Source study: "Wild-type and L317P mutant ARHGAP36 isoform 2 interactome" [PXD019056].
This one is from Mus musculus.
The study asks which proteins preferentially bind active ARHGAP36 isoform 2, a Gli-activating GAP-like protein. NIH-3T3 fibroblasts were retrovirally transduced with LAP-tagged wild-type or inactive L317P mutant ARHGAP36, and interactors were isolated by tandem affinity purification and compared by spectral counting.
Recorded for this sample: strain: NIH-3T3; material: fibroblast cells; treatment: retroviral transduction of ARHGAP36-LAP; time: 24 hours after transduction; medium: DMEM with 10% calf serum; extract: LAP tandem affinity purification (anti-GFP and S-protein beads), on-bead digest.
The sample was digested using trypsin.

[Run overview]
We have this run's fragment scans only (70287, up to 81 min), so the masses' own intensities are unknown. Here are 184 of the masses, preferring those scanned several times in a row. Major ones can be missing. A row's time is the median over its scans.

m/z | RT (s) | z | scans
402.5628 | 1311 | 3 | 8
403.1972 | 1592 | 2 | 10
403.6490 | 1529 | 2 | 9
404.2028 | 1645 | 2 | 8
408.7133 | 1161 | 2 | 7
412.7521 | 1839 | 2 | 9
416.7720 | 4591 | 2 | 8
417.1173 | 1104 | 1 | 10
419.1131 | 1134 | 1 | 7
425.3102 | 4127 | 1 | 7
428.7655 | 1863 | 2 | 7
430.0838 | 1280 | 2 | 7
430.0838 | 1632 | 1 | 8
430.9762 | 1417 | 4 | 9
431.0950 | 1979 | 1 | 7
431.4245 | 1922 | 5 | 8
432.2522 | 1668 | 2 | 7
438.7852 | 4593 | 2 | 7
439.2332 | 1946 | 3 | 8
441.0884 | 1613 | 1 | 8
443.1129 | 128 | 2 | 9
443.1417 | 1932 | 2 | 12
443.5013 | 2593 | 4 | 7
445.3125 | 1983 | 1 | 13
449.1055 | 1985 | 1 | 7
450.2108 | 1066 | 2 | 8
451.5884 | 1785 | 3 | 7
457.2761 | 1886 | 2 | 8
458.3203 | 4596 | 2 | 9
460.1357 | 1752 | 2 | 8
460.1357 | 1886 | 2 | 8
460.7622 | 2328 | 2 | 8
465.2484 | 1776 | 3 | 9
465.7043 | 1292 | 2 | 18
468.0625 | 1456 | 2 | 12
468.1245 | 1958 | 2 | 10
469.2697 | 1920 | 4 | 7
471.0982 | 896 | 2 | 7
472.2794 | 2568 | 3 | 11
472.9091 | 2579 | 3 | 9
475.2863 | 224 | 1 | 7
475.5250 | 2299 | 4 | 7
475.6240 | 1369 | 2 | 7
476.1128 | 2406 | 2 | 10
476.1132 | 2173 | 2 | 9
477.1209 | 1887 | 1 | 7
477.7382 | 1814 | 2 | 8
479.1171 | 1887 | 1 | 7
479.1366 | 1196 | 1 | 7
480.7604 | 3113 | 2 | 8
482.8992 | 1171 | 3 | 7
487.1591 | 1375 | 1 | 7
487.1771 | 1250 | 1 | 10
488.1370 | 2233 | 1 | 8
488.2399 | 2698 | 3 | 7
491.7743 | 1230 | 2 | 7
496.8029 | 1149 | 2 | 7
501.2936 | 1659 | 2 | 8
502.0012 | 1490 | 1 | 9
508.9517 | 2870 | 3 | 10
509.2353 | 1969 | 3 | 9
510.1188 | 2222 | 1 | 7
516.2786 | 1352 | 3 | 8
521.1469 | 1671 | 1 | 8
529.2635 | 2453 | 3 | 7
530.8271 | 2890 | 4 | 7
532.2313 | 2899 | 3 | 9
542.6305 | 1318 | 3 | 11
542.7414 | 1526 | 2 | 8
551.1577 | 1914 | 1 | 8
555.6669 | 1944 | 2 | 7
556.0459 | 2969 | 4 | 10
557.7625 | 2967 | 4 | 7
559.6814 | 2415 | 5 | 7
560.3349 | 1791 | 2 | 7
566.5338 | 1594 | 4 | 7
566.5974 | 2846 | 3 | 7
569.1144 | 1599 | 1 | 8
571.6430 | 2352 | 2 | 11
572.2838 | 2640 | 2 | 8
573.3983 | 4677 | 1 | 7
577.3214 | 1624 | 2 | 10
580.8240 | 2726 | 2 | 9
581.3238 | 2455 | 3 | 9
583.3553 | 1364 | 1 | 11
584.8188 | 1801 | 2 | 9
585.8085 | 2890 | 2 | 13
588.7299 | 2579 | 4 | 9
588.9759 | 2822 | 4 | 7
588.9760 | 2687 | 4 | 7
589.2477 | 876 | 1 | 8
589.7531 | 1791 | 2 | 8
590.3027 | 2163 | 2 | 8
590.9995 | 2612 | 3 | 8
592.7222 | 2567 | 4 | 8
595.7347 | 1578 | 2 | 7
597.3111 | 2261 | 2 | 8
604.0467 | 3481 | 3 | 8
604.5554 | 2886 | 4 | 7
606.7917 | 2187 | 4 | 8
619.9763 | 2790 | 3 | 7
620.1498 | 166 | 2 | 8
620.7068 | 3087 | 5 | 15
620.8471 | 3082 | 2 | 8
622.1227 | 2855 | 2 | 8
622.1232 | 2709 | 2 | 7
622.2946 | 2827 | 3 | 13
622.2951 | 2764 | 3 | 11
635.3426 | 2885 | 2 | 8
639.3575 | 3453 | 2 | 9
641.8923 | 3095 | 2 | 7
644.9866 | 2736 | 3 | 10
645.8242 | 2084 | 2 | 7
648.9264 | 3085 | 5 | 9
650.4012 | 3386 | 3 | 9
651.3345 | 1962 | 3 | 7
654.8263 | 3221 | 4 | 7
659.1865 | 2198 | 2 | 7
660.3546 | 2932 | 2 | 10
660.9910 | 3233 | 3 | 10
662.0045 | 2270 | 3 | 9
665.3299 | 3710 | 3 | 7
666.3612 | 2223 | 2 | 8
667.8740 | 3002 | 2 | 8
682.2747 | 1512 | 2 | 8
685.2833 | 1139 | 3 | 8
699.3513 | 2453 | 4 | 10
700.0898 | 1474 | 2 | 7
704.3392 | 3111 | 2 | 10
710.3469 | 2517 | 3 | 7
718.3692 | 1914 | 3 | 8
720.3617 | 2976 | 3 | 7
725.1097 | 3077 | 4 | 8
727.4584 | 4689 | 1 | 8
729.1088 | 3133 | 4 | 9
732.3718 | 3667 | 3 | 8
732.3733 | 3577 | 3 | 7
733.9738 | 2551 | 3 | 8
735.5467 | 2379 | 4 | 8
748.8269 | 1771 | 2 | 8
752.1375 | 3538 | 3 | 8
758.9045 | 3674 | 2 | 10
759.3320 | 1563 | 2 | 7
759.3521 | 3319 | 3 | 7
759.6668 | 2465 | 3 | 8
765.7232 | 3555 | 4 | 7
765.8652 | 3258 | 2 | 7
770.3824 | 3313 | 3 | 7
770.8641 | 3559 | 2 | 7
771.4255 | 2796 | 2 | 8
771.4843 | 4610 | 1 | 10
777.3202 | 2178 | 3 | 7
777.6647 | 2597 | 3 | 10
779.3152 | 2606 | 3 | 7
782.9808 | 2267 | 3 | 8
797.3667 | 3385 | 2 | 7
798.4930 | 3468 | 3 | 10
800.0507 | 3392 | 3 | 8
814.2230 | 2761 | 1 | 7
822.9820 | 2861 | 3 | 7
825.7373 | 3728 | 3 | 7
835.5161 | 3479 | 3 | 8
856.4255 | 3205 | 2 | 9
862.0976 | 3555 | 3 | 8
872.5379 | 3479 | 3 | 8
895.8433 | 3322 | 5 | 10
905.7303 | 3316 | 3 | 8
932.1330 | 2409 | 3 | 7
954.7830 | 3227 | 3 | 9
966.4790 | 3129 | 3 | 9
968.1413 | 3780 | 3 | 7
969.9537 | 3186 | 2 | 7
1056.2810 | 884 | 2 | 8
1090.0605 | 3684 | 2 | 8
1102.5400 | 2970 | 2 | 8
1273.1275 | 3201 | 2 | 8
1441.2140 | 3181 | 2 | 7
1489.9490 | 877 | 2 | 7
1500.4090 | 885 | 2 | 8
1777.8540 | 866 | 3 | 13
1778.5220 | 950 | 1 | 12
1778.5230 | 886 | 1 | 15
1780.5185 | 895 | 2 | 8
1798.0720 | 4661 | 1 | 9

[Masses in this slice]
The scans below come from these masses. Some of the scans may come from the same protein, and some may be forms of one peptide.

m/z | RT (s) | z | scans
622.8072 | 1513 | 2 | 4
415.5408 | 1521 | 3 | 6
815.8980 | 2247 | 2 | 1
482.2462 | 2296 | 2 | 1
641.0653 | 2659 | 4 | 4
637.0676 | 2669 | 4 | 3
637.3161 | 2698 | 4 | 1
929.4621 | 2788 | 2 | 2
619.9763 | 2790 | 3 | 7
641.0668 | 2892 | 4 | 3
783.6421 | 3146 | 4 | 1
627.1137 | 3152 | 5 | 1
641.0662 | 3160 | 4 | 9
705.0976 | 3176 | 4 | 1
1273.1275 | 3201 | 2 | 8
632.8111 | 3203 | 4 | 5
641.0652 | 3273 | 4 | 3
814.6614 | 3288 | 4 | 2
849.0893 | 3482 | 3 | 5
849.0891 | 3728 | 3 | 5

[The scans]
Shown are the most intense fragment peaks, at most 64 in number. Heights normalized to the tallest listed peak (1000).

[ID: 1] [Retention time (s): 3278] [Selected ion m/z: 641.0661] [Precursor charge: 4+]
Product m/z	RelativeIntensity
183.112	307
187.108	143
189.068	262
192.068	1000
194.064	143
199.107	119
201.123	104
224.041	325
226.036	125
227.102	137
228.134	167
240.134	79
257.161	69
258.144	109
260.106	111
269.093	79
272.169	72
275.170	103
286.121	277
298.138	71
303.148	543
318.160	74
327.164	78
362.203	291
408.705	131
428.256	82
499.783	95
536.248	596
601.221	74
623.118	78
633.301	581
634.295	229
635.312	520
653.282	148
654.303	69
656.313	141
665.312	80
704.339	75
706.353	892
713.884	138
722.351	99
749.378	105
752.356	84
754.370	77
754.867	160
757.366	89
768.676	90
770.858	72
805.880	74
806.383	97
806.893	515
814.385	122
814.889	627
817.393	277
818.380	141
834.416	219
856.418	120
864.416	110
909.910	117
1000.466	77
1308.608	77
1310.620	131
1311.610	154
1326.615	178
First choice: C[+71.0371]KP[+15.9949]VNTFVHESLADVQAVC[+71.0371]SQK
ID confidence: long shot, 20%
Alternatives: C[+71.0371]KPVNTFVH[+15.9949]ESLADVQAVC[+71.0371]SQK [long shot, 20%]; something else [toss-up, 60%]
Same sequence; the site is what is uncertain.
Source protein: Ribonuclease pancreatic (RNASE1, P61823, Bos taurus), a common contaminant, if the peptide is right
Marked peaks, taking the likeliest candidate: 183.112 -> internal SL-H2O, 201.123 -> internal SL, 228.134 -> internal VQ, 257.161 -> y2-H2O, 258.144 -> y2-NH3, 275.170 -> y2, 286.121 -> b2-NH3, 303.148 -> b2, 318.160 -> y5^2, 327.164 -> internal P[+15.9949]VN, 362.203 -> y3, 408.705 -> y7-H2O^2, 536.248 -> y4, 635.312 -> y5, 656.313 -> b11-H2O^2, 665.312 -> b11^2, 706.353 -> y6, 757.366 -> b13^2, 805.880 -> b14-H2O^2, 806.383 -> b14-NH3^2, 814.889 -> b14^2, 817.393 -> y7-NH3, 834.416 -> y7, 864.416 -> b15^2, 1311.610 -> b11-H2O

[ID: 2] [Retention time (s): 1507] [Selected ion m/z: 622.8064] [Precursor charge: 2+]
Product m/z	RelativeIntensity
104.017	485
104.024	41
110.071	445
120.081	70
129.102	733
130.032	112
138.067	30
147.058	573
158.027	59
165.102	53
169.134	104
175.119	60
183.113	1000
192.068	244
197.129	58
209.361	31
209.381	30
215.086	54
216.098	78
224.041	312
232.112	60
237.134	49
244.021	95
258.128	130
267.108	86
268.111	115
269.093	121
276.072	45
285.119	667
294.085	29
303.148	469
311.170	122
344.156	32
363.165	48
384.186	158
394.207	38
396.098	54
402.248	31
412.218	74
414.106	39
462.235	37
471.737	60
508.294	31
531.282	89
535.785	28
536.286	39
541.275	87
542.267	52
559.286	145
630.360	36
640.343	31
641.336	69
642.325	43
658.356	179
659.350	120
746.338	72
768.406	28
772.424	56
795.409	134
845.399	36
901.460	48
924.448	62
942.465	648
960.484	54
First choice: C[+71.0371]KPVNTFVHE
ID confidence: near certain, 99%
Source protein: Ribonuclease pancreatic (RNASE1, P61823, Bos taurus), a common contaminant
Marked peaks: 110.071 -> imm H, 120.081 -> imm F, 147.058 -> a1, 267.108 -> y2-H2O, 285.119 -> y2, 303.148 -> b2, 311.170 -> internal PVN, 363.165 -> internal NTF, 384.186 -> y3, 412.218 -> internal PVNT, 462.235 -> internal VNTF, 471.737 -> y8^2, 535.785 -> y9^2, 559.286 -> internal PVNTF, 658.356 -> internal PVNTFV, 746.338 -> y6, 924.448 -> y8-H2O, 942.465 -> y8

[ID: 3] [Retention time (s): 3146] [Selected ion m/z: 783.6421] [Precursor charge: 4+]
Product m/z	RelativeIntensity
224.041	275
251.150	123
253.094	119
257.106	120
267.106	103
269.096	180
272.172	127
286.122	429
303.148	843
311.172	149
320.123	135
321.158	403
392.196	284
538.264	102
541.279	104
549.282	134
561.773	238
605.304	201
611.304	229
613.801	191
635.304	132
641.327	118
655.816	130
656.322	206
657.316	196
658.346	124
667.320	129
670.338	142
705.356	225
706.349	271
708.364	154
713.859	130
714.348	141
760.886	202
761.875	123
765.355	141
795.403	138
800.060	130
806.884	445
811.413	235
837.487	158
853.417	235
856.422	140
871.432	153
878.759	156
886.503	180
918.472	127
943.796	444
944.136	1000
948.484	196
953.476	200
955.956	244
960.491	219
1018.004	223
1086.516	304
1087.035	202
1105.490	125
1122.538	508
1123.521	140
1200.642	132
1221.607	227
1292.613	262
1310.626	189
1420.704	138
First choice: C[+71.0371]KPVNTFVHESLADVQAVC[+71.0371]SQKNVAC[+71.0371]K
ID confidence: near certain, 99%
Source protein: Ribonuclease pancreatic (RNASE1, P61823, Bos taurus), a common contaminant
Marked peaks: 267.106 -> internal HE, 286.122 -> b2-NH3, 303.148 -> b2, 311.172 -> internal PVN, 321.158 -> y2, 392.196 -> y3, 538.264 -> b14^3, 549.282 -> b9^2, 561.773 -> y9^2, 605.304 -> y5, 611.304 -> y10^2, 613.801 -> b10^2, 657.316 -> b11^2, 705.356 -> b12-NH3^2, 713.859 -> b12^2, 714.348 -> b6, 806.884 -> b14^2, 853.417 -> y15^2, 856.422 -> b15^2, 943.796 -> y25^3, 944.136 -> y25^3 M+1, 948.484 -> y8, 953.476 -> y17^2, 960.491 -> b8, 1018.004 -> y18^2, 1086.516 -> y19^2, 1122.538 -> y9, 1221.607 -> y10, 1420.704 -> y12

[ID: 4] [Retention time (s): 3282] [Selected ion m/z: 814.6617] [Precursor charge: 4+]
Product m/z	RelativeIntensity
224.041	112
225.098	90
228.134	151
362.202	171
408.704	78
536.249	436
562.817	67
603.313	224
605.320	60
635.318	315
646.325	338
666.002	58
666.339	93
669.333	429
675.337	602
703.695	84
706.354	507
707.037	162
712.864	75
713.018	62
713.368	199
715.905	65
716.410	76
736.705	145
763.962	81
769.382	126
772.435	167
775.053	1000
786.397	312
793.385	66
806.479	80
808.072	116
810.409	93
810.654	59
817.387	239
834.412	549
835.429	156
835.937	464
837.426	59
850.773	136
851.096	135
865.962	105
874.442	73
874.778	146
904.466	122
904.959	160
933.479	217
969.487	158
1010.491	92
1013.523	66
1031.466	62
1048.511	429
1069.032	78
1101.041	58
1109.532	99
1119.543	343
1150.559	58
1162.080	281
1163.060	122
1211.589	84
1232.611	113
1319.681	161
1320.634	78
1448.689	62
First choice: N[-17.0265]LTKDRC[+71.0371]KPVNTFVHESLADVQAVC[+71.0371]SQK
ID confidence: long shot, 25%
Alternatives: NLTKDRC[+71.0371]KPVN[-17.0265]TFVHESLADVQAVC[+71.0371]SQK [long shot, 15%]; something else [toss-up, 60%]
Same sequence; the site is what is uncertain.
Source protein: Ribonuclease pancreatic (RNASE1, P61823, Bos taurus), a common contaminant, if the peptide is right
Marked peaks, taking the likeliest candidate: 228.134 -> internal VQ, 362.202 -> y3, 408.704 -> y7-H2O^2, 536.249 -> y4, 603.313 -> b15^3, 605.320 -> b10^2, 635.318 -> y5, 646.325 -> b16^3, 675.337 -> b17^3, 706.354 -> y6, 712.864 -> b12^2, 736.705 -> b19^3, 775.053 -> b20^3, 786.397 -> b13^2, 793.385 -> y14^2, 808.072 -> b21^3, 810.409 -> p-NH3^4, 810.654 -> p-NH3^4 M+1, 817.387 -> y7-NH3, 834.412 -> y7, 835.937 -> b14^2, 850.773 -> b22^3, 874.442 -> b23^3, 874.778 -> b23^3 M+1, 904.466 -> b15^2, 904.959 -> b15^2 M+1, 933.479 -> y8, 1013.523 -> b8, 1031.466 -> y9-NH3, 1048.511 -> y9, 1069.032 -> b18^2, 1119.543 -> y10, 1162.080 -> b20^2, 1232.611 -> y11, 1448.689 -> y13

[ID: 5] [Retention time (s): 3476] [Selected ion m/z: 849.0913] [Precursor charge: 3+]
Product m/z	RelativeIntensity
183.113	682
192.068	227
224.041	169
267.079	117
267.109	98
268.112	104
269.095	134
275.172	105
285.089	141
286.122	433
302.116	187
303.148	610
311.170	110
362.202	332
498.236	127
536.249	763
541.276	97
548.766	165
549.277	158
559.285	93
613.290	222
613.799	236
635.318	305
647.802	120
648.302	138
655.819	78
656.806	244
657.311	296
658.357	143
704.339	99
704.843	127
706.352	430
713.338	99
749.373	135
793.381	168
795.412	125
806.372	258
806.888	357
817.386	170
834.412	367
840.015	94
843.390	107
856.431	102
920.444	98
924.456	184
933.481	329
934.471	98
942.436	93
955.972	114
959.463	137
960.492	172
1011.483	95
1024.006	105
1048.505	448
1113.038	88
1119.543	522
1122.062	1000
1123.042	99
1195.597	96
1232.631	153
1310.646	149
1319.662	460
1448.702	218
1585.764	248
Against scan 3, this peptide measures about 586.29 Da lighter. The peaks in common include scan 3's b2, b8, b9^2, b10^2, b11^2, b14^2 and b15^2. Shifted by that mass, divided by the ion's charge: that scan's y8 to 362.202 (y3 here), y9 to 536.249 (y4 here), y10 to 635.318 (y5 here), y12 to 834.412 (y7 here), y19^2 to 793.381 (y14^2 here).
First choice: C[+71.0371]KPVNTFVHESLADVQAVC[+71.0371]SQK
ID confidence: near certain, 99%
Source protein: Ribonuclease pancreatic (RNASE1, P61823, Bos taurus), a common contaminant
Marked peaks: 267.109 -> internal HE, 275.172 -> y2, 286.122 -> b2-NH3, 303.148 -> b2, 311.170 -> internal PVN, 362.202 -> y3, 536.249 -> y4, 549.277 -> b9^2, 559.285 -> internal PVNTF, 613.799 -> b10^2, 635.318 -> y5, 648.302 -> b11-H2O^2, 657.311 -> b11^2, 658.357 -> internal PVNTFV, 704.843 -> b12-H2O^2, 706.352 -> y6, 749.373 -> b13^2, 793.381 -> y14^2, 806.888 -> b14^2, 817.386 -> y7-NH3, 834.412 -> y7, 856.431 -> b15^2, 920.444 -> b16^2, 933.481 -> y8, 955.972 -> b17^2, 960.492 -> b8, 1024.006 -> y18^2, 1048.505 -> y9, 1113.038 -> y20-H2O^2, 1119.543 -> y10, 1122.062 -> y20^2, 1232.631 -> y11, 1319.662 -> y12, 1448.702 -> y13, 1585.764 -> y14

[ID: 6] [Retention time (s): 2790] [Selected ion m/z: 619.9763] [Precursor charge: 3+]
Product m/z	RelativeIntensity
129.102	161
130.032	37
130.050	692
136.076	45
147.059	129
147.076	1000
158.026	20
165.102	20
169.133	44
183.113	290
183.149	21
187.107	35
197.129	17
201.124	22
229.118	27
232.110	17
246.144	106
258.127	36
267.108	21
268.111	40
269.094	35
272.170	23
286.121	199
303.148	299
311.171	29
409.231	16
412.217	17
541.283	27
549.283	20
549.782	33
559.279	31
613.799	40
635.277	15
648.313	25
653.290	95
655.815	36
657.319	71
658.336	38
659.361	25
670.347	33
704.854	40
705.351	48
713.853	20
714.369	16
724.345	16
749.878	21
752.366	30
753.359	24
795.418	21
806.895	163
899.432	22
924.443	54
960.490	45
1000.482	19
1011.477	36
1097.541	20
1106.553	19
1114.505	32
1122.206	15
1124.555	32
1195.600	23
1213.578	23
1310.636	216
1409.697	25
Against scan 5, the neutral mass is about 687.34 Da lighter. The peaks in common include that scan's b2, b8, b9^2, b10^2, b11^2 and b14^2.
First choice: C[+71.0371]KPVNTFVHESLADVQ
ID confidence: near certain, 98%
Source protein: Ribonuclease pancreatic (RNASE1, P61823, Bos taurus), a common contaminant
Marked peaks: 130.050 -> y1-NH3, 147.059 -> a1, 147.076 -> y1, 169.133 -> internal PV-CO, 183.113 -> internal SL-H2O, 197.129 -> internal PV, 201.124 -> internal SL, 229.118 -> y2-NH3, 246.144 -> y2, 267.108 -> internal HE, 286.121 -> b2-NH3, 303.148 -> b2, 311.171 -> internal PVN, 412.217 -> internal PVNT, 549.283 -> b9^2, 613.799 -> b10^2, 648.313 -> b11-H2O^2, 657.319 -> b11^2, 704.854 -> b12-H2O^2, 705.351 -> b12-NH3^2, 713.853 -> b12^2, 714.369 -> b6, 806.895 -> b14^2, 960.490 -> b8, 1097.541 -> b9, 1409.697 -> b12-NH3

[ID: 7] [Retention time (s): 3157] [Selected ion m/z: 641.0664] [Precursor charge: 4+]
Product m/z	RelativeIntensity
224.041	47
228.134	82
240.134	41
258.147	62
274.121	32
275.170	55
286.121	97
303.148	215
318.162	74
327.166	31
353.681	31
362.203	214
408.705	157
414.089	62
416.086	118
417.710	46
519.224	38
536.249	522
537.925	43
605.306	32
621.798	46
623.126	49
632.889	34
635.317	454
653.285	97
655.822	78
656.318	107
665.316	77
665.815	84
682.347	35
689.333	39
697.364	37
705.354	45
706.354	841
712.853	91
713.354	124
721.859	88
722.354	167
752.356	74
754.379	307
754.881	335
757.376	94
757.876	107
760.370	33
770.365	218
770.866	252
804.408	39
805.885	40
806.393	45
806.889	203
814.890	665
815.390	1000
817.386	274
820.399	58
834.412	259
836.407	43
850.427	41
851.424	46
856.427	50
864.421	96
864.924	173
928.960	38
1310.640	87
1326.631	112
First choice: C[+71.0371]KP[+15.9949]VNTFVHESLADVQAVC[+71.0371]SQK
ID confidence: long shot, 35%
Alternatives: C[+71.0371]KPVNTFVH[+15.9949]ESLADVQAVC[+71.0371]SQK [long shot, 35%]; something else [long shot, 30%]
Same sequence; the site is what is uncertain.
Source protein: Ribonuclease pancreatic (RNASE1, P61823, Bos taurus), a common contaminant, if the peptide is right
Marked peaks, taking the likeliest candidate: 228.134 -> internal VQ, 258.147 -> y2-NH3, 274.121 -> internal VC[+71.0371], 275.170 -> y2, 286.121 -> b2-NH3, 303.148 -> b2, 318.162 -> y5^2, 327.166 -> internal P[+15.9949]VN, 353.681 -> y6^2, 362.203 -> y3, 408.705 -> y7-H2O^2, 417.710 -> y7^2, 519.224 -> y4-NH3, 536.249 -> y4, 621.798 -> b10^2, 635.317 -> y5, 665.316 -> b11^2, 665.815 -> b11^2 M+1, 689.333 -> y6-NH3, 706.354 -> y6, 712.853 -> b12-H2O^2, 713.354 -> b12-H2O^2 M+1, 721.859 -> b12^2, 757.376 -> b13^2, 757.876 -> b13^2 M+1, 805.885 -> b14-H2O^2, 806.393 -> b14-H2O^2 M+1, 814.890 -> b14^2, 815.390 -> b14^2 M+1, 817.386 -> y7-NH3, 834.412 -> y7, 864.421 -> b15^2, 864.924 -> b15^2 M+1

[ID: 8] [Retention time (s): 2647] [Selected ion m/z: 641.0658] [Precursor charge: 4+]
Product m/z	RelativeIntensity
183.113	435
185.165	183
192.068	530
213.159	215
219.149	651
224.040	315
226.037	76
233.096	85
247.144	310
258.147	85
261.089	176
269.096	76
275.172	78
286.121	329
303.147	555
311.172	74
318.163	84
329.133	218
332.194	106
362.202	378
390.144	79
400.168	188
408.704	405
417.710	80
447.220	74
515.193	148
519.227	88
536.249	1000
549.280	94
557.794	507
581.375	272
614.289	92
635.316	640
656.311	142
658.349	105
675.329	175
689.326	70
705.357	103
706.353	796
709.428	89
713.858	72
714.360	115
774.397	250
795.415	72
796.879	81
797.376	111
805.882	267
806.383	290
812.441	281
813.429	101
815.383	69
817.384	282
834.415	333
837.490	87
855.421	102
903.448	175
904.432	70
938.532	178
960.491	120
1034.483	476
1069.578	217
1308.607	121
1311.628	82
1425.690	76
First choice: unknown

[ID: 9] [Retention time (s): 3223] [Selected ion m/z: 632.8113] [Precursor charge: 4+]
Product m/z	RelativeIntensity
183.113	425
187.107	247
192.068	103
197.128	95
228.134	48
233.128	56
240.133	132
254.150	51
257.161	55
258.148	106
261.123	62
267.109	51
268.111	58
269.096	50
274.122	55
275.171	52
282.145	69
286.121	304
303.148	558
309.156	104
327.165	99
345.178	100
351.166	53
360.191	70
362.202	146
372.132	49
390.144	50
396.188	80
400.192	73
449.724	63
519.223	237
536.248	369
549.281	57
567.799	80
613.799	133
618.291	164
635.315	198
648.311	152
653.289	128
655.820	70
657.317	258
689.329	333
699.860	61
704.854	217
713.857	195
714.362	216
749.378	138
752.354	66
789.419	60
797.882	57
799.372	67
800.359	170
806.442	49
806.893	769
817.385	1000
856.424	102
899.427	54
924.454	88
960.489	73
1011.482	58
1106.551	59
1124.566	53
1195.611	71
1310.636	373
First choice: unidentified

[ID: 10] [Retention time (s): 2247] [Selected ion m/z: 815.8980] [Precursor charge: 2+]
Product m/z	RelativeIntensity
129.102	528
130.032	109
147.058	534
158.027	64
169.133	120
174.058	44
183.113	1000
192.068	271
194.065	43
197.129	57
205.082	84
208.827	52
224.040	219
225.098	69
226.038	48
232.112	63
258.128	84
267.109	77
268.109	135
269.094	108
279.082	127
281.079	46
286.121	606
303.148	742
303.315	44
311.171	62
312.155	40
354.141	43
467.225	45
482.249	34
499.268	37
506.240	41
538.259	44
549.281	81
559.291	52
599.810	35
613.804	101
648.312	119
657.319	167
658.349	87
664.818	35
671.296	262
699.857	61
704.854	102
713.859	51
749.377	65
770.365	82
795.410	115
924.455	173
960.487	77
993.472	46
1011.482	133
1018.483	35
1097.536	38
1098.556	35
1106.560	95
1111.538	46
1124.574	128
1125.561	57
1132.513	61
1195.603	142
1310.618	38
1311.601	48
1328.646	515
Against scan 6, this peptide measures about 227.13 Da lighter. Shared peaks include scan 6's b2, b8, b9, b9^2, b10^2, b11^2 and b12^2.
First choice: C[+71.0371]KPVNTFVHESLAD
ID confidence: near certain, 99%
Source protein: Ribonuclease pancreatic (RNASE1, P61823, Bos taurus), a common contaminant
Marked peaks: 147.058 -> a1, 169.133 -> internal PV-CO, 197.129 -> internal PV, 205.082 -> y2, 267.109 -> internal HE, 286.121 -> b2-NH3, 303.148 -> b2, 311.171 -> internal PVN, 354.141 -> internal HES, 467.225 -> internal HESL, 482.249 -> b4-NH3, 499.268 -> b4, 549.281 -> b9^2, 613.804 -> b10^2, 648.312 -> b11-H2O^2, 657.319 -> b11^2, 658.349 -> internal PVNTFV, 664.818 -> y12^2, 671.296 -> y6, 704.854 -> b12-H2O^2, 713.859 -> b12^2, 749.377 -> b13^2, 770.365 -> y7, 960.487 -> b8, 1018.483 -> y9, 1097.536 -> b9, 1132.513 -> y10, 1310.618 -> y12-H2O, 1311.601 -> y12-NH3, 1328.646 -> y12

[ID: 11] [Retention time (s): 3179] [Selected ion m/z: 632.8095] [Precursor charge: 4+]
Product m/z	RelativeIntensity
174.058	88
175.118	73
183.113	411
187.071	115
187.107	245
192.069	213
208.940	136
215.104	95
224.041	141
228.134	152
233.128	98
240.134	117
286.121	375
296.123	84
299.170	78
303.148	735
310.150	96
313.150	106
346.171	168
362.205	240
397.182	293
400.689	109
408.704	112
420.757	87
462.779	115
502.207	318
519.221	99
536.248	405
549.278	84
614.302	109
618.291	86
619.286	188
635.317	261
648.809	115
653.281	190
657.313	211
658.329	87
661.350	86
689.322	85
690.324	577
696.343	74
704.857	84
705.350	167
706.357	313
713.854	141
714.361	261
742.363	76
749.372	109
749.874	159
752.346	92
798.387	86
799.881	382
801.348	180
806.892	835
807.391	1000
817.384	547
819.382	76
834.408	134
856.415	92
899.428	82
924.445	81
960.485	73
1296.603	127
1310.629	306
First choice: no reliable match

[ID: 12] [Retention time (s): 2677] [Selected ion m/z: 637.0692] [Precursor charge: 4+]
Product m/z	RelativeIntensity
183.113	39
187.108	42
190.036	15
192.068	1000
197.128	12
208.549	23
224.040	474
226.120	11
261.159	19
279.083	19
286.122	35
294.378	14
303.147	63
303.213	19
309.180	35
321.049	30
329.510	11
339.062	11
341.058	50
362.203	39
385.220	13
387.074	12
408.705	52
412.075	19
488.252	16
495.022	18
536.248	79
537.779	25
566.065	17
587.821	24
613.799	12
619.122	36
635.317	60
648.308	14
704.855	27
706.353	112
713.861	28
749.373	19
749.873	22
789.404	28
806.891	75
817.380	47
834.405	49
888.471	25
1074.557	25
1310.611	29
Same neutral mass as scan 5, in a different charge state, but 13 min earlier. Shared peaks include that scan's b10^2, b13^2, b14^2, y3, y4, y5, y6 and y7.
First choice: C[+71.0371]KPVNTFVHESLADVQAVC[+71.0371]SQK
ID confidence: very likely, 90%
Source protein: Ribonuclease pancreatic (RNASE1, P61823, Bos taurus), a common contaminant
Marked peaks: 286.122 -> b2-NH3, 303.147 -> b2, 362.203 -> y3, 408.705 -> y7-H2O^2, 536.248 -> y4, 613.799 -> b10^2, 635.317 -> y5, 648.308 -> b11-H2O^2, 704.855 -> b12-H2O^2, 706.353 -> y6, 713.861 -> b12^2, 749.373 -> b13^2, 749.873 -> b13^2 M+1, 806.891 -> b14^2, 817.380 -> y7-NH3, 834.405 -> y7

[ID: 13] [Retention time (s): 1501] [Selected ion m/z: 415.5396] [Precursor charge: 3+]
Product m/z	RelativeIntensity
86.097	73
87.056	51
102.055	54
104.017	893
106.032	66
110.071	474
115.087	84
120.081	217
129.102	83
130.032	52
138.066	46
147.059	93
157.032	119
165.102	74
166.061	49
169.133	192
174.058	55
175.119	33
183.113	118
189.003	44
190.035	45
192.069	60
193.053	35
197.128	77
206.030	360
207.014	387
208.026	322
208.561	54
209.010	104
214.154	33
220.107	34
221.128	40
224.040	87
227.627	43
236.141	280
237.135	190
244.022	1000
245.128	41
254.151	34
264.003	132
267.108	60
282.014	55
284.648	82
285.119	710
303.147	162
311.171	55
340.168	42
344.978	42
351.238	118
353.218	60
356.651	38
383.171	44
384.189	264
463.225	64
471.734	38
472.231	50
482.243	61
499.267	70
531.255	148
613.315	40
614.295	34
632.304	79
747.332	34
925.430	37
Same neutral mass as scan 2, at another charge and at about the same time. Recurring here: scan 2's b2, y2, y3 and y8^2.
First choice: C[+71.0371]KPVNTFVHE
ID confidence: near certain, 99%
Source protein: Ribonuclease pancreatic (RNASE1, P61823, Bos taurus), a common contaminant
Marked peaks: 87.056 -> imm N, 102.055 -> imm E, 110.071 -> imm H, 120.081 -> imm F, 147.059 -> a1, 267.108 -> y2-H2O, 285.119 -> y2, 303.147 -> b2, 311.171 -> internal PVN, 383.171 -> b3-NH3, 384.189 -> y3, 463.225 -> y8-NH3^2, 471.734 -> y8^2, 472.231 -> b8-NH3^2, 482.243 -> b4-NH3, 499.267 -> b4, 531.255 -> y4, 613.315 -> b5, 614.295 -> y5-H2O, 632.304 -> y5, 925.430 -> y8-NH3

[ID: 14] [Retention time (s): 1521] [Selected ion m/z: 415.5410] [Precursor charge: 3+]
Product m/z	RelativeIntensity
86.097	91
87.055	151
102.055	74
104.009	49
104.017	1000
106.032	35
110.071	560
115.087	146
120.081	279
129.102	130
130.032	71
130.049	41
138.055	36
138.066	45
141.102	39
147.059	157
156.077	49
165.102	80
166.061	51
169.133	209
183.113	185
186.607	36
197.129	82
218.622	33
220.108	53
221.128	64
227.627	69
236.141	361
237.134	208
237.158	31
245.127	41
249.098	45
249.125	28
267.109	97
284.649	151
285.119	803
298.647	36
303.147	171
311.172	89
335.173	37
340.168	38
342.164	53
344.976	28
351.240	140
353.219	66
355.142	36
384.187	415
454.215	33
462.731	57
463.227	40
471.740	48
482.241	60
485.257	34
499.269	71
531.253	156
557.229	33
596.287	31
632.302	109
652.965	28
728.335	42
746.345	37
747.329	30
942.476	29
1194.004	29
The same neutral mass as scan 2, at another charge and at about the same time. The peaks in common include scan 2's b2, y2, y3, y6 and y8^2.
First choice: C[+71.0371]KPVNTFVHE
ID confidence: near certain, 99%
Source protein: Ribonuclease pancreatic (RNASE1, P61823, Bos taurus), a common contaminant
Marked peaks: 87.055 -> imm N, 102.055 -> imm E, 110.071 -> imm H, 120.081 -> imm F, 130.049 -> y1-H2O, 147.059 -> a1, 169.133 -> internal PV-CO, 197.129 -> internal PV, 221.128 -> internal TF-CO, 237.134 -> internal VH, 249.125 -> internal TF, 267.109 -> y2-H2O, 285.119 -> y2, 298.647 -> b5-NH3^2, 303.147 -> b2, 311.172 -> internal PVN, 384.187 -> y3, 462.731 -> y8-H2O^2, 463.227 -> y8-NH3^2, 471.740 -> y8^2, 482.241 -> b4-NH3, 499.269 -> b4, 531.253 -> y4, 596.287 -> b5-NH3, 632.302 -> y5, 728.335 -> y6-H2O, 746.345 -> y6

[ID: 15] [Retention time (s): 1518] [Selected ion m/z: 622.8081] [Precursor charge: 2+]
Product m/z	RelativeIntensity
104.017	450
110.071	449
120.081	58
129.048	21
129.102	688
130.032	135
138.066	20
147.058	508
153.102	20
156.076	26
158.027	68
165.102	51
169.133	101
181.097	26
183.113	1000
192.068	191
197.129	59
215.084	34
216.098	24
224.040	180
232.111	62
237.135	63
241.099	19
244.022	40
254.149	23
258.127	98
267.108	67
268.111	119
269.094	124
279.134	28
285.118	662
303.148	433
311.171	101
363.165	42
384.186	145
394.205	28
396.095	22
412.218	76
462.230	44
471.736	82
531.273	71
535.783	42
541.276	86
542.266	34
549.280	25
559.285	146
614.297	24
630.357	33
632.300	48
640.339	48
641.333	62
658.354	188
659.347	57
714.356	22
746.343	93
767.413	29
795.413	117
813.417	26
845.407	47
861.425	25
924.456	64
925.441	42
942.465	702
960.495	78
The same neutral mass as scan 14, at another charge and at about the same time. Shared peaks include scan 14's b2, y2, y3, y5, y6 and y8^2.
First choice: C[+71.0371]KPVNTFVHE
ID confidence: near certain, 99%
Source protein: Ribonuclease pancreatic (RNASE1, P61823, Bos taurus), a common contaminant
Marked peaks: 110.071 -> imm H, 120.081 -> imm F, 147.058 -> a1, 169.133 -> internal PV-CO, 197.129 -> internal PV, 216.098 -> internal NT, 237.135 -> internal VH, 267.108 -> y2-H2O, 285.118 -> y2, 303.148 -> b2, 311.171 -> internal PVN, 363.165 -> internal NTF, 384.186 -> y3, 412.218 -> internal PVNT, 462.230 -> internal VNTF, 471.736 -> y8^2, 535.783 -> y9^2, 549.280 -> b9^2, 559.285 -> internal PVNTF, 614.297 -> p-NH3^2, 632.300 -> y5, 658.354 -> internal PVNTFV, 714.356 -> b6, 746.343 -> y6, 845.407 -> y7, 861.425 -> b7, 924.456 -> y8-H2O, 925.441 -> y8-NH3, 942.465 -> y8, 960.495 -> b8

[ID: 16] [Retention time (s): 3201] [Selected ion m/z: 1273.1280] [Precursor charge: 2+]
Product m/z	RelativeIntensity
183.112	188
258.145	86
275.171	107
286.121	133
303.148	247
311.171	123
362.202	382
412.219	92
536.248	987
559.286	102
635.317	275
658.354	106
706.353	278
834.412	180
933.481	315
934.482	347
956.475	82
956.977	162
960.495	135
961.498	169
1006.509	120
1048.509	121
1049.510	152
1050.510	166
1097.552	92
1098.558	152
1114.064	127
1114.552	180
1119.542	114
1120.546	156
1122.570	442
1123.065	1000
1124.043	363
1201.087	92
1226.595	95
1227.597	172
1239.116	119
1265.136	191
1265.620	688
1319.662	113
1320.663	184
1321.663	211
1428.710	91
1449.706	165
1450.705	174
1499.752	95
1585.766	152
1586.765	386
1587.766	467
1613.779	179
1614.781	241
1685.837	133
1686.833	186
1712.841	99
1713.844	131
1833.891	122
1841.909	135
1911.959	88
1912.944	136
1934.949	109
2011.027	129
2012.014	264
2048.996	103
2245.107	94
The same neutral mass as scan 12, in a different charge state, but 9 min later. The peaks in common include scan 12's b2, y3, y4, y5, y6 and y7.
First choice: C[+71.0371]KPVNTFVHESLADVQAVC[+71.0371]SQK
ID confidence: near certain, 99%
Source protein: Ribonuclease pancreatic (RNASE1, P61823, Bos taurus), a common contaminant
Marked peaks: 258.145 -> y2-NH3, 275.171 -> y2, 286.121 -> b2-NH3, 303.148 -> b2, 311.171 -> internal PVN, 362.202 -> y3, 412.219 -> internal PVNT, 536.248 -> y4, 559.286 -> internal PVNTF, 635.317 -> y5, 658.354 -> internal PVNTFV, 706.353 -> y6, 834.412 -> y7, 933.481 -> y8, 934.482 -> y8 M+1, 960.495 -> b8, 1048.509 -> y9, 1049.510 -> y9 M+1, 1050.510 -> y9 M+2, 1097.552 -> b9, 1119.542 -> y10, 1120.546 -> y10 M+1, 1226.595 -> b10, 1319.662 -> y12, 1585.766 -> y14

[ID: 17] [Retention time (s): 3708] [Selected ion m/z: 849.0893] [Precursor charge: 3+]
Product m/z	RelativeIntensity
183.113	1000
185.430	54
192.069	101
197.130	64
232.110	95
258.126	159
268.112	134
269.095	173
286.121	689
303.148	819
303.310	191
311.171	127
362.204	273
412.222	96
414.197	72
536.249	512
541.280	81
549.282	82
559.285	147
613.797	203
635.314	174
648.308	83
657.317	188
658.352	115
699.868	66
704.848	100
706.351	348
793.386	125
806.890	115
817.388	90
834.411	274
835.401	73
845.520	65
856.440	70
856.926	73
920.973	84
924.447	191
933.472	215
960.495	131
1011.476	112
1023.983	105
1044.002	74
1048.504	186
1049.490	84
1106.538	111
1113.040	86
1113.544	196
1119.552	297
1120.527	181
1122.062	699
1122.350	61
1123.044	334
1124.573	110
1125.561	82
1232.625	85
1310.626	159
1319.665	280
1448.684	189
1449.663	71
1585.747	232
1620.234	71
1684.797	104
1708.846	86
The same neutral mass as scan 12, in a different charge state, but 17 min later. Recurring here: scan 12's b2, b10^2, b14^2, y3, y4, y5, y6 and y7.
First choice: C[+71.0371]KPVNTFVHESLADVQAVC[+71.0371]SQK
ID confidence: near certain, 99%
Source protein: Ribonuclease pancreatic (RNASE1, P61823, Bos taurus), a common contaminant
Marked peaks: 286.121 -> b2-NH3, 303.148 -> b2, 311.171 -> internal PVN, 362.204 -> y3, 414.197 -> internal ADVQ, 536.249 -> y4, 549.282 -> b9^2, 559.285 -> internal PVNTF, 613.797 -> b10^2, 635.314 -> y5, 648.308 -> b11-H2O^2, 657.317 -> b11^2, 658.352 -> internal PVNTFV, 704.848 -> b12-H2O^2, 706.351 -> y6, 793.386 -> y14^2, 806.890 -> b14^2, 817.388 -> y7-NH3, 834.411 -> y7, 856.440 -> b15^2, 933.472 -> y8, 960.495 -> b8, 1023.983 -> y18^2, 1048.504 -> y9, 1113.040 -> y20-H2O^2, 1113.544 -> y20-NH3^2, 1119.552 -> y10, 1122.062 -> y20^2, 1232.625 -> y11, 1319.665 -> y12, 1448.684 -> y13, 1585.747 -> y14

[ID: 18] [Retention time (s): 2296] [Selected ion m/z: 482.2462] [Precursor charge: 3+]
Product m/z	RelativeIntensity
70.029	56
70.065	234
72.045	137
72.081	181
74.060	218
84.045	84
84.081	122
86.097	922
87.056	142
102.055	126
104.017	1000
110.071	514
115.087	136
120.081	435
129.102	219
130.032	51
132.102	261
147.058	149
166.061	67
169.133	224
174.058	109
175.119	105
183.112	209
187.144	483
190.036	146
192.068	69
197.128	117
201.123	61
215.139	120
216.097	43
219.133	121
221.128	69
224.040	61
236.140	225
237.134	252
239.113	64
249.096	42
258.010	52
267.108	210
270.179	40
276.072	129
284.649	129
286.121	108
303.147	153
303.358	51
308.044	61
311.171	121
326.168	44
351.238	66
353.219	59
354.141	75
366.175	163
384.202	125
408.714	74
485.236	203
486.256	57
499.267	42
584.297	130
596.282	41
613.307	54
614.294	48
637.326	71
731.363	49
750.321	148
Compared with scan 10, the neutral mass is about 186.06 Da lighter. The peaks in common include scan 10's b2 and b4. Shifted by that mass: that scan's y6 to 485.236 (y4 here), y7 to 584.297 (y5 here).
First choice: C[+71.0371]KPVNTFVHESL
ID confidence: near certain, 99%
Source protein: Ribonuclease pancreatic (RNASE1, P61823, Bos taurus), a common contaminant
Marked peaks: 70.065 -> imm P, 72.081 -> imm V, 74.060 -> imm T, 84.045 -> imm E-H2O, 84.081 -> imm K-NH3, 86.097 -> imm L/I, 87.056 -> imm N, 102.055 -> imm E, 110.071 -> imm H, 120.081 -> imm F, 132.102 -> y1, 147.058 -> a1, 201.123 -> y2-H2O, 219.133 -> y2, 286.121 -> b2-NH3, 303.147 -> b2, 311.171 -> internal PVN, 354.141 -> internal HES, 366.175 -> internal VHE, 384.202 -> internal FVH, 485.236 -> y4, 499.267 -> b4, 584.297 -> y5, 596.282 -> b5-NH3, 613.307 -> b5, 731.363 -> y6

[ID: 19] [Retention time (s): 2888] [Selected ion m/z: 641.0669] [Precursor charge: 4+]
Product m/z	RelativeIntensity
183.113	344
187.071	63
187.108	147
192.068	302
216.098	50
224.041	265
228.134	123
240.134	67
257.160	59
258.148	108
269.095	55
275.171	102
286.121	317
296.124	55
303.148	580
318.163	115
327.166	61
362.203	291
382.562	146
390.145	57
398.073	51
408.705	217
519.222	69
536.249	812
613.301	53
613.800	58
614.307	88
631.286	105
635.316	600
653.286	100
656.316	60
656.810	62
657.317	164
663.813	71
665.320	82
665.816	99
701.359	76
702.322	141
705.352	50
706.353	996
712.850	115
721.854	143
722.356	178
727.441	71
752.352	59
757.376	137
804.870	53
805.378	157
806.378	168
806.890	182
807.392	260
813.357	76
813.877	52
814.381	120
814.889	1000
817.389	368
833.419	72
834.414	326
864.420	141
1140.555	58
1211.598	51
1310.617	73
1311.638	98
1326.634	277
First choice: C[+71.0371]KPVNTFVH[+15.9949]ESLADVQAVC[+71.0371]SQK
ID confidence: toss-up, 40%
Alternatives: C[+71.0371]KP[+15.9949]VNTFVHESLADVQAVC[+71.0371]SQK [long shot, 10%]; something else [toss-up, 50%]
Same sequence; the site is what is uncertain.
Source protein: Ribonuclease pancreatic (RNASE1, P61823, Bos taurus), a common contaminant, if the peptide is right
Marked peaks, taking the likeliest candidate: 187.071 -> internal AD, 216.098 -> internal NT, 228.134 -> internal VQ, 257.160 -> y2-H2O, 258.148 -> y2-NH3, 275.171 -> y2, 286.121 -> b2-NH3, 303.148 -> b2, 318.163 -> y5^2, 362.203 -> y3, 390.145 -> internal C[+71.0371]SQ, 408.705 -> y7-H2O^2, 519.222 -> y4-NH3, 536.249 -> y4, 635.316 -> y5, 656.316 -> b11-H2O^2, 665.320 -> b11^2, 665.816 -> b11^2 M+1, 706.353 -> y6, 712.850 -> b12-H2O^2, 721.854 -> b12^2, 722.356 -> b12^2 M+1, 757.376 -> b13^2, 806.378 -> b14-NH3^2, 814.889 -> b14^2, 817.389 -> y7-NH3, 834.414 -> y7, 864.420 -> b15^2

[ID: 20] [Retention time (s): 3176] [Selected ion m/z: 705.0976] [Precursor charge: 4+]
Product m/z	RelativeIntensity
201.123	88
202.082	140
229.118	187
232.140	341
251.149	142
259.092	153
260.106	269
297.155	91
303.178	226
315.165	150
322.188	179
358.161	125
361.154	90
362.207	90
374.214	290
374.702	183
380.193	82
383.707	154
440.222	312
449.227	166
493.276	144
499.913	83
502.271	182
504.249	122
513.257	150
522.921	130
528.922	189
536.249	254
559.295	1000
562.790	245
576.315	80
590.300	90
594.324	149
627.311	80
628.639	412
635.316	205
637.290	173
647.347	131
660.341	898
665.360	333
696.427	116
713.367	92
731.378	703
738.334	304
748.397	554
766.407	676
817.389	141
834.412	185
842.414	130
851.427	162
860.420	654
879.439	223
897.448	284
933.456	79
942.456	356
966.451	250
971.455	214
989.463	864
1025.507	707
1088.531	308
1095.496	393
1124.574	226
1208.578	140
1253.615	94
First choice: DRC[+71.0371]KPVNTFVHESLADVQAVC[+71.0371]SQK at M+1
ID confidence: toss-up, 60%
Alternatives: DRC[+71.0371]KPVN[+0.9840]TFVHESLADVQAVC[+71.0371]SQK [long shot, 5%]; something else [long shot, 35%]
The extra dalton could be deamidation or an isotope peak.
Source protein: Ribonuclease pancreatic (RNASE1, P61823, Bos taurus), a common contaminant, if the peptide is right
Marked peaks, taking the likeliest candidate: 362.207 -> y3, 499.913 -> b12^3, 528.922 -> b13^3, 536.249 -> y4, 590.300 -> b15^3, 628.639 -> b16^3, 635.316 -> y5, 660.341 -> y12^2, 817.389 -> y7-NH3, 834.412 -> y7, 933.456 -> b16-H2O^2, 942.456 -> b16^2

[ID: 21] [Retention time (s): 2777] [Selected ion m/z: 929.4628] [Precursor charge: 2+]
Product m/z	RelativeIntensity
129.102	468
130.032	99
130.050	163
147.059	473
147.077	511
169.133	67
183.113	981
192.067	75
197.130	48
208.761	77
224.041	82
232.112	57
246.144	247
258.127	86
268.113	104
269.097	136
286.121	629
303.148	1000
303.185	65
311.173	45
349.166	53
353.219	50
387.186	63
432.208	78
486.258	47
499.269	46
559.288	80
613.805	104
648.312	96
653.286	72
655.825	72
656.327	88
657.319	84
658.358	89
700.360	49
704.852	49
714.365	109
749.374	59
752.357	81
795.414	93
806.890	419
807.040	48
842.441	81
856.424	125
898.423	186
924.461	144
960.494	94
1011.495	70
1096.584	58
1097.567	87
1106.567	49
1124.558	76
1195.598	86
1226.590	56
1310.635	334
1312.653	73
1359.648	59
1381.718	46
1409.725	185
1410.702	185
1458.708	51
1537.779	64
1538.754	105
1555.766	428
Same neutral mass as scan 6, in a different charge state and at about the same time. Recurring here: that scan's b2, b6, b8, b10^2, b11^2, b14^2, y1 and y2.
First choice: C[+71.0371]KPVNTFVHESLADVQ
ID confidence: near certain, 99%
Source protein: Ribonuclease pancreatic (RNASE1, P61823, Bos taurus), a common contaminant
Marked peaks: 130.050 -> y1-NH3, 147.059 -> a1, 147.077 -> y1, 169.133 -> internal PV-CO, 197.130 -> internal PV, 246.144 -> y2, 286.121 -> b2-NH3, 303.148 -> b2, 311.173 -> internal PVN, 387.186 -> internal SLAD, 432.208 -> y4, 499.269 -> b4, 559.288 -> internal PVNTF, 613.805 -> b10^2, 648.312 -> b11-H2O^2, 657.319 -> b11^2, 658.358 -> internal PVNTFV, 704.852 -> b12-H2O^2, 714.365 -> b6, 749.374 -> b13^2, 806.890 -> b14^2, 842.441 -> y15^2, 856.424 -> b15^2, 898.423 -> y8, 960.494 -> b8, 1097.567 -> b9, 1226.590 -> b10, 1359.648 -> y12, 1458.708 -> y13, 1537.779 -> y14-H2O, 1538.754 -> y14-NH3, 1555.766 -> y14

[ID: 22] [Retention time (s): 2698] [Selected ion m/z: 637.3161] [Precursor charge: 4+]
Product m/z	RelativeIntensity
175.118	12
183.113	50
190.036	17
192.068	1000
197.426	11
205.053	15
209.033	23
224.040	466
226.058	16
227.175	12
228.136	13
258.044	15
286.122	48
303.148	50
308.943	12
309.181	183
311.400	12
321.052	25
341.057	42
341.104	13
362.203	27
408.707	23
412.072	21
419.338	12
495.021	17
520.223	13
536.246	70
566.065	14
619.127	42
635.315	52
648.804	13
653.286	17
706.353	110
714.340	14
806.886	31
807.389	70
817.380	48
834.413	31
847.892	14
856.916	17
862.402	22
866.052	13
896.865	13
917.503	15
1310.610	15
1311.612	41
Against scan 5, the neutral mass is about 0.98 Da heavier. Shared peaks include scan 5's b2, y3, y4, y5, y6 and y7. Shifted by that mass, divided by the ion's charge: that scan's b14^2 to 807.389, b15^2 to 856.916.
First choice: C[+71.0371]KPVN[+0.9840]TFVHESLADVQAVC[+71.0371]SQK
ID confidence: likely, 80%
Alternatives: something else [long shot, 20%]
Source protein: Ribonuclease pancreatic (RNASE1, P61823, Bos taurus), a common contaminant, if the peptide is right
Marked peaks: 286.122 -> b2-NH3, 303.148 -> b2, 362.203 -> y3, 408.707 -> y7-H2O^2, 536.246 -> y4, 635.315 -> y5, 648.804 -> b11-H2O^2, 706.353 -> y6, 714.340 -> b12^2, 807.389 -> b14^2, 817.380 -> y7-NH3, 834.413 -> y7, 856.916 -> b15^2, 862.402 -> b7

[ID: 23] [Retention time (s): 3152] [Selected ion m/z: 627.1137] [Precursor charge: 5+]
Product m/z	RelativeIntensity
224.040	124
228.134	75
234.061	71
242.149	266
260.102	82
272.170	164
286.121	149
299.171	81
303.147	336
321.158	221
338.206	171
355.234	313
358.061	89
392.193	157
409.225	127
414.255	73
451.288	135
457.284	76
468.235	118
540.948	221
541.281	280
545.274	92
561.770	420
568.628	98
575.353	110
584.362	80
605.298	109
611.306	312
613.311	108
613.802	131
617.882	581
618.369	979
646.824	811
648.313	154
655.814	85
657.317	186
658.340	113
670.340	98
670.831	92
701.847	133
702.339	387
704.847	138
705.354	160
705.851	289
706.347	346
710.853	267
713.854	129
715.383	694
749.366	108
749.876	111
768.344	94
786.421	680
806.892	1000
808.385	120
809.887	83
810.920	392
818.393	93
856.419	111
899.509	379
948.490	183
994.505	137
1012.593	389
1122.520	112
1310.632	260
Same neutral mass as scan 3, in a different charge state and at about the same time. The peaks in common include that scan's b14^2, b15^2, y2, y3, y5, y8, y9^2 and y10^2.
First choice: C[+71.0371]KPVNTFVHESLADVQAVC[+71.0371]SQKNVAC[+71.0371]K
ID confidence: near certain, 99%
Source protein: Ribonuclease pancreatic (RNASE1, P61823, Bos taurus), a common contaminant
Marked peaks: 286.121 -> b2-NH3, 299.171 -> internal VQA, 303.147 -> b2, 321.158 -> y2, 392.193 -> y3, 561.770 -> y9^2, 605.298 -> y5, 611.306 -> y10^2, 613.311 -> b5, 613.802 -> b10^2, 646.824 -> y11^2, 648.313 -> b11-H2O^2, 657.317 -> b11^2, 701.847 -> y12-H2O^2, 702.339 -> y12-NH3^2, 704.847 -> b12-H2O^2, 705.354 -> b12-NH3^2, 710.853 -> y12^2, 713.854 -> b12^2, 806.892 -> b14^2, 856.419 -> b15^2, 948.490 -> y8
Likely interfering peptide: QLLLAGLQNAGR (2+, m/z 627.37): 242.149 -> b2, 355.234 -> b3, 545.274 -> y5, 715.383 -> y7, 786.421 -> y8

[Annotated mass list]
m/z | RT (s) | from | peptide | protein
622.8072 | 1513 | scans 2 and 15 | C[+71.0371]KPVNTFVHE | RNASE1 of Bos taurus, a contaminant
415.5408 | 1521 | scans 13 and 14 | C[+71.0371]KPVNTFVHE | RNASE1 of Bos taurus, a contaminant
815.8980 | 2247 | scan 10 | C[+71.0371]KPVNTFVHESLAD | RNASE1 of Bos taurus, a contaminant
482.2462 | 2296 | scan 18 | C[+71.0371]KPVNTFVHESL | RNASE1 of Bos taurus, a contaminant
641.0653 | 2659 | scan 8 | unlabelled | -
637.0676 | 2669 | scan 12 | C[+71.0371]KPVNTFVHESLADVQAVC[+71.0371]SQK | RNASE1 of Bos taurus, a contaminant
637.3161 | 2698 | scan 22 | C[+71.0371]KPVN[+0.9840]TFVHESLADVQAVC[+71.0371]SQK (uncertain) | RNASE1 of Bos taurus, a contaminant, if the peptide is right
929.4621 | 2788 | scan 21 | C[+71.0371]KPVNTFVHESLADVQ | RNASE1 of Bos taurus, a contaminant
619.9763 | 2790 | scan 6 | C[+71.0371]KPVNTFVHESLADVQ | RNASE1 of Bos taurus, a contaminant
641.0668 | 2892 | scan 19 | C[+71.0371]KPVNTFVH[+15.9949]ESLADVQAVC[+71.0371]SQK (only a guess) | RNASE1 of Bos taurus, a contaminant, if the peptide is right
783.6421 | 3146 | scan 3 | C[+71.0371]KPVNTFVHESLADVQAVC[+71.0371]SQKNVAC[+71.0371]K | RNASE1 of Bos taurus, a contaminant
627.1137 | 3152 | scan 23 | C[+71.0371]KPVNTFVHESLADVQAVC[+71.0371]SQKNVAC[+71.0371]K | RNASE1 of Bos taurus, a contaminant
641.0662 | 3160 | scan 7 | C[+71.0371]KP[+15.9949]VNTFVHESLADVQAVC[+71.0371]SQK (only a guess) | RNASE1 of Bos taurus, a contaminant, if the peptide is right
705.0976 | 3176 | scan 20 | DRC[+71.0371]KPVNTFVHESLADVQAVC[+71.0371]SQK at M+1 (uncertain) | RNASE1 of Bos taurus, a contaminant, if the peptide is right
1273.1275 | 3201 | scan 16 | C[+71.0371]KPVNTFVHESLADVQAVC[+71.0371]SQK | RNASE1 of Bos taurus, a contaminant
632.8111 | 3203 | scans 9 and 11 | unlabelled | -
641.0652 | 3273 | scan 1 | C[+71.0371]KP[+15.9949]VNTFVHESLADVQAVC[+71.0371]SQK (only a guess) | RNASE1 of Bos taurus, a contaminant, if the peptide is right
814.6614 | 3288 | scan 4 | N[-17.0265]LTKDRC[+71.0371]KPVNTFVHESLADVQAVC[+71.0371]SQK (only a guess) | RNASE1 of Bos taurus, a contaminant, if the peptide is right
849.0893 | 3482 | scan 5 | C[+71.0371]KPVNTFVHESLADVQAVC[+71.0371]SQK | RNASE1 of Bos taurus, a contaminant
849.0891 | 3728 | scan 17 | C[+71.0371]KPVNTFVHESLADVQAVC[+71.0371]SQK | RNASE1 of Bos taurus, a contaminant

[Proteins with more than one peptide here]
- Scans 2, 3, 5, 6, 10, 12, 13, 14, 15, 16, 17, 18, 21 and 23: 6 peptides of Ribonuclease pancreatic (RNASE1, P61823, Bos taurus), a common contaminant. These scans cover residues 66-92 of its 150 residues. Scans 1, 4, 7, 19, 20 and 22 may belong here too.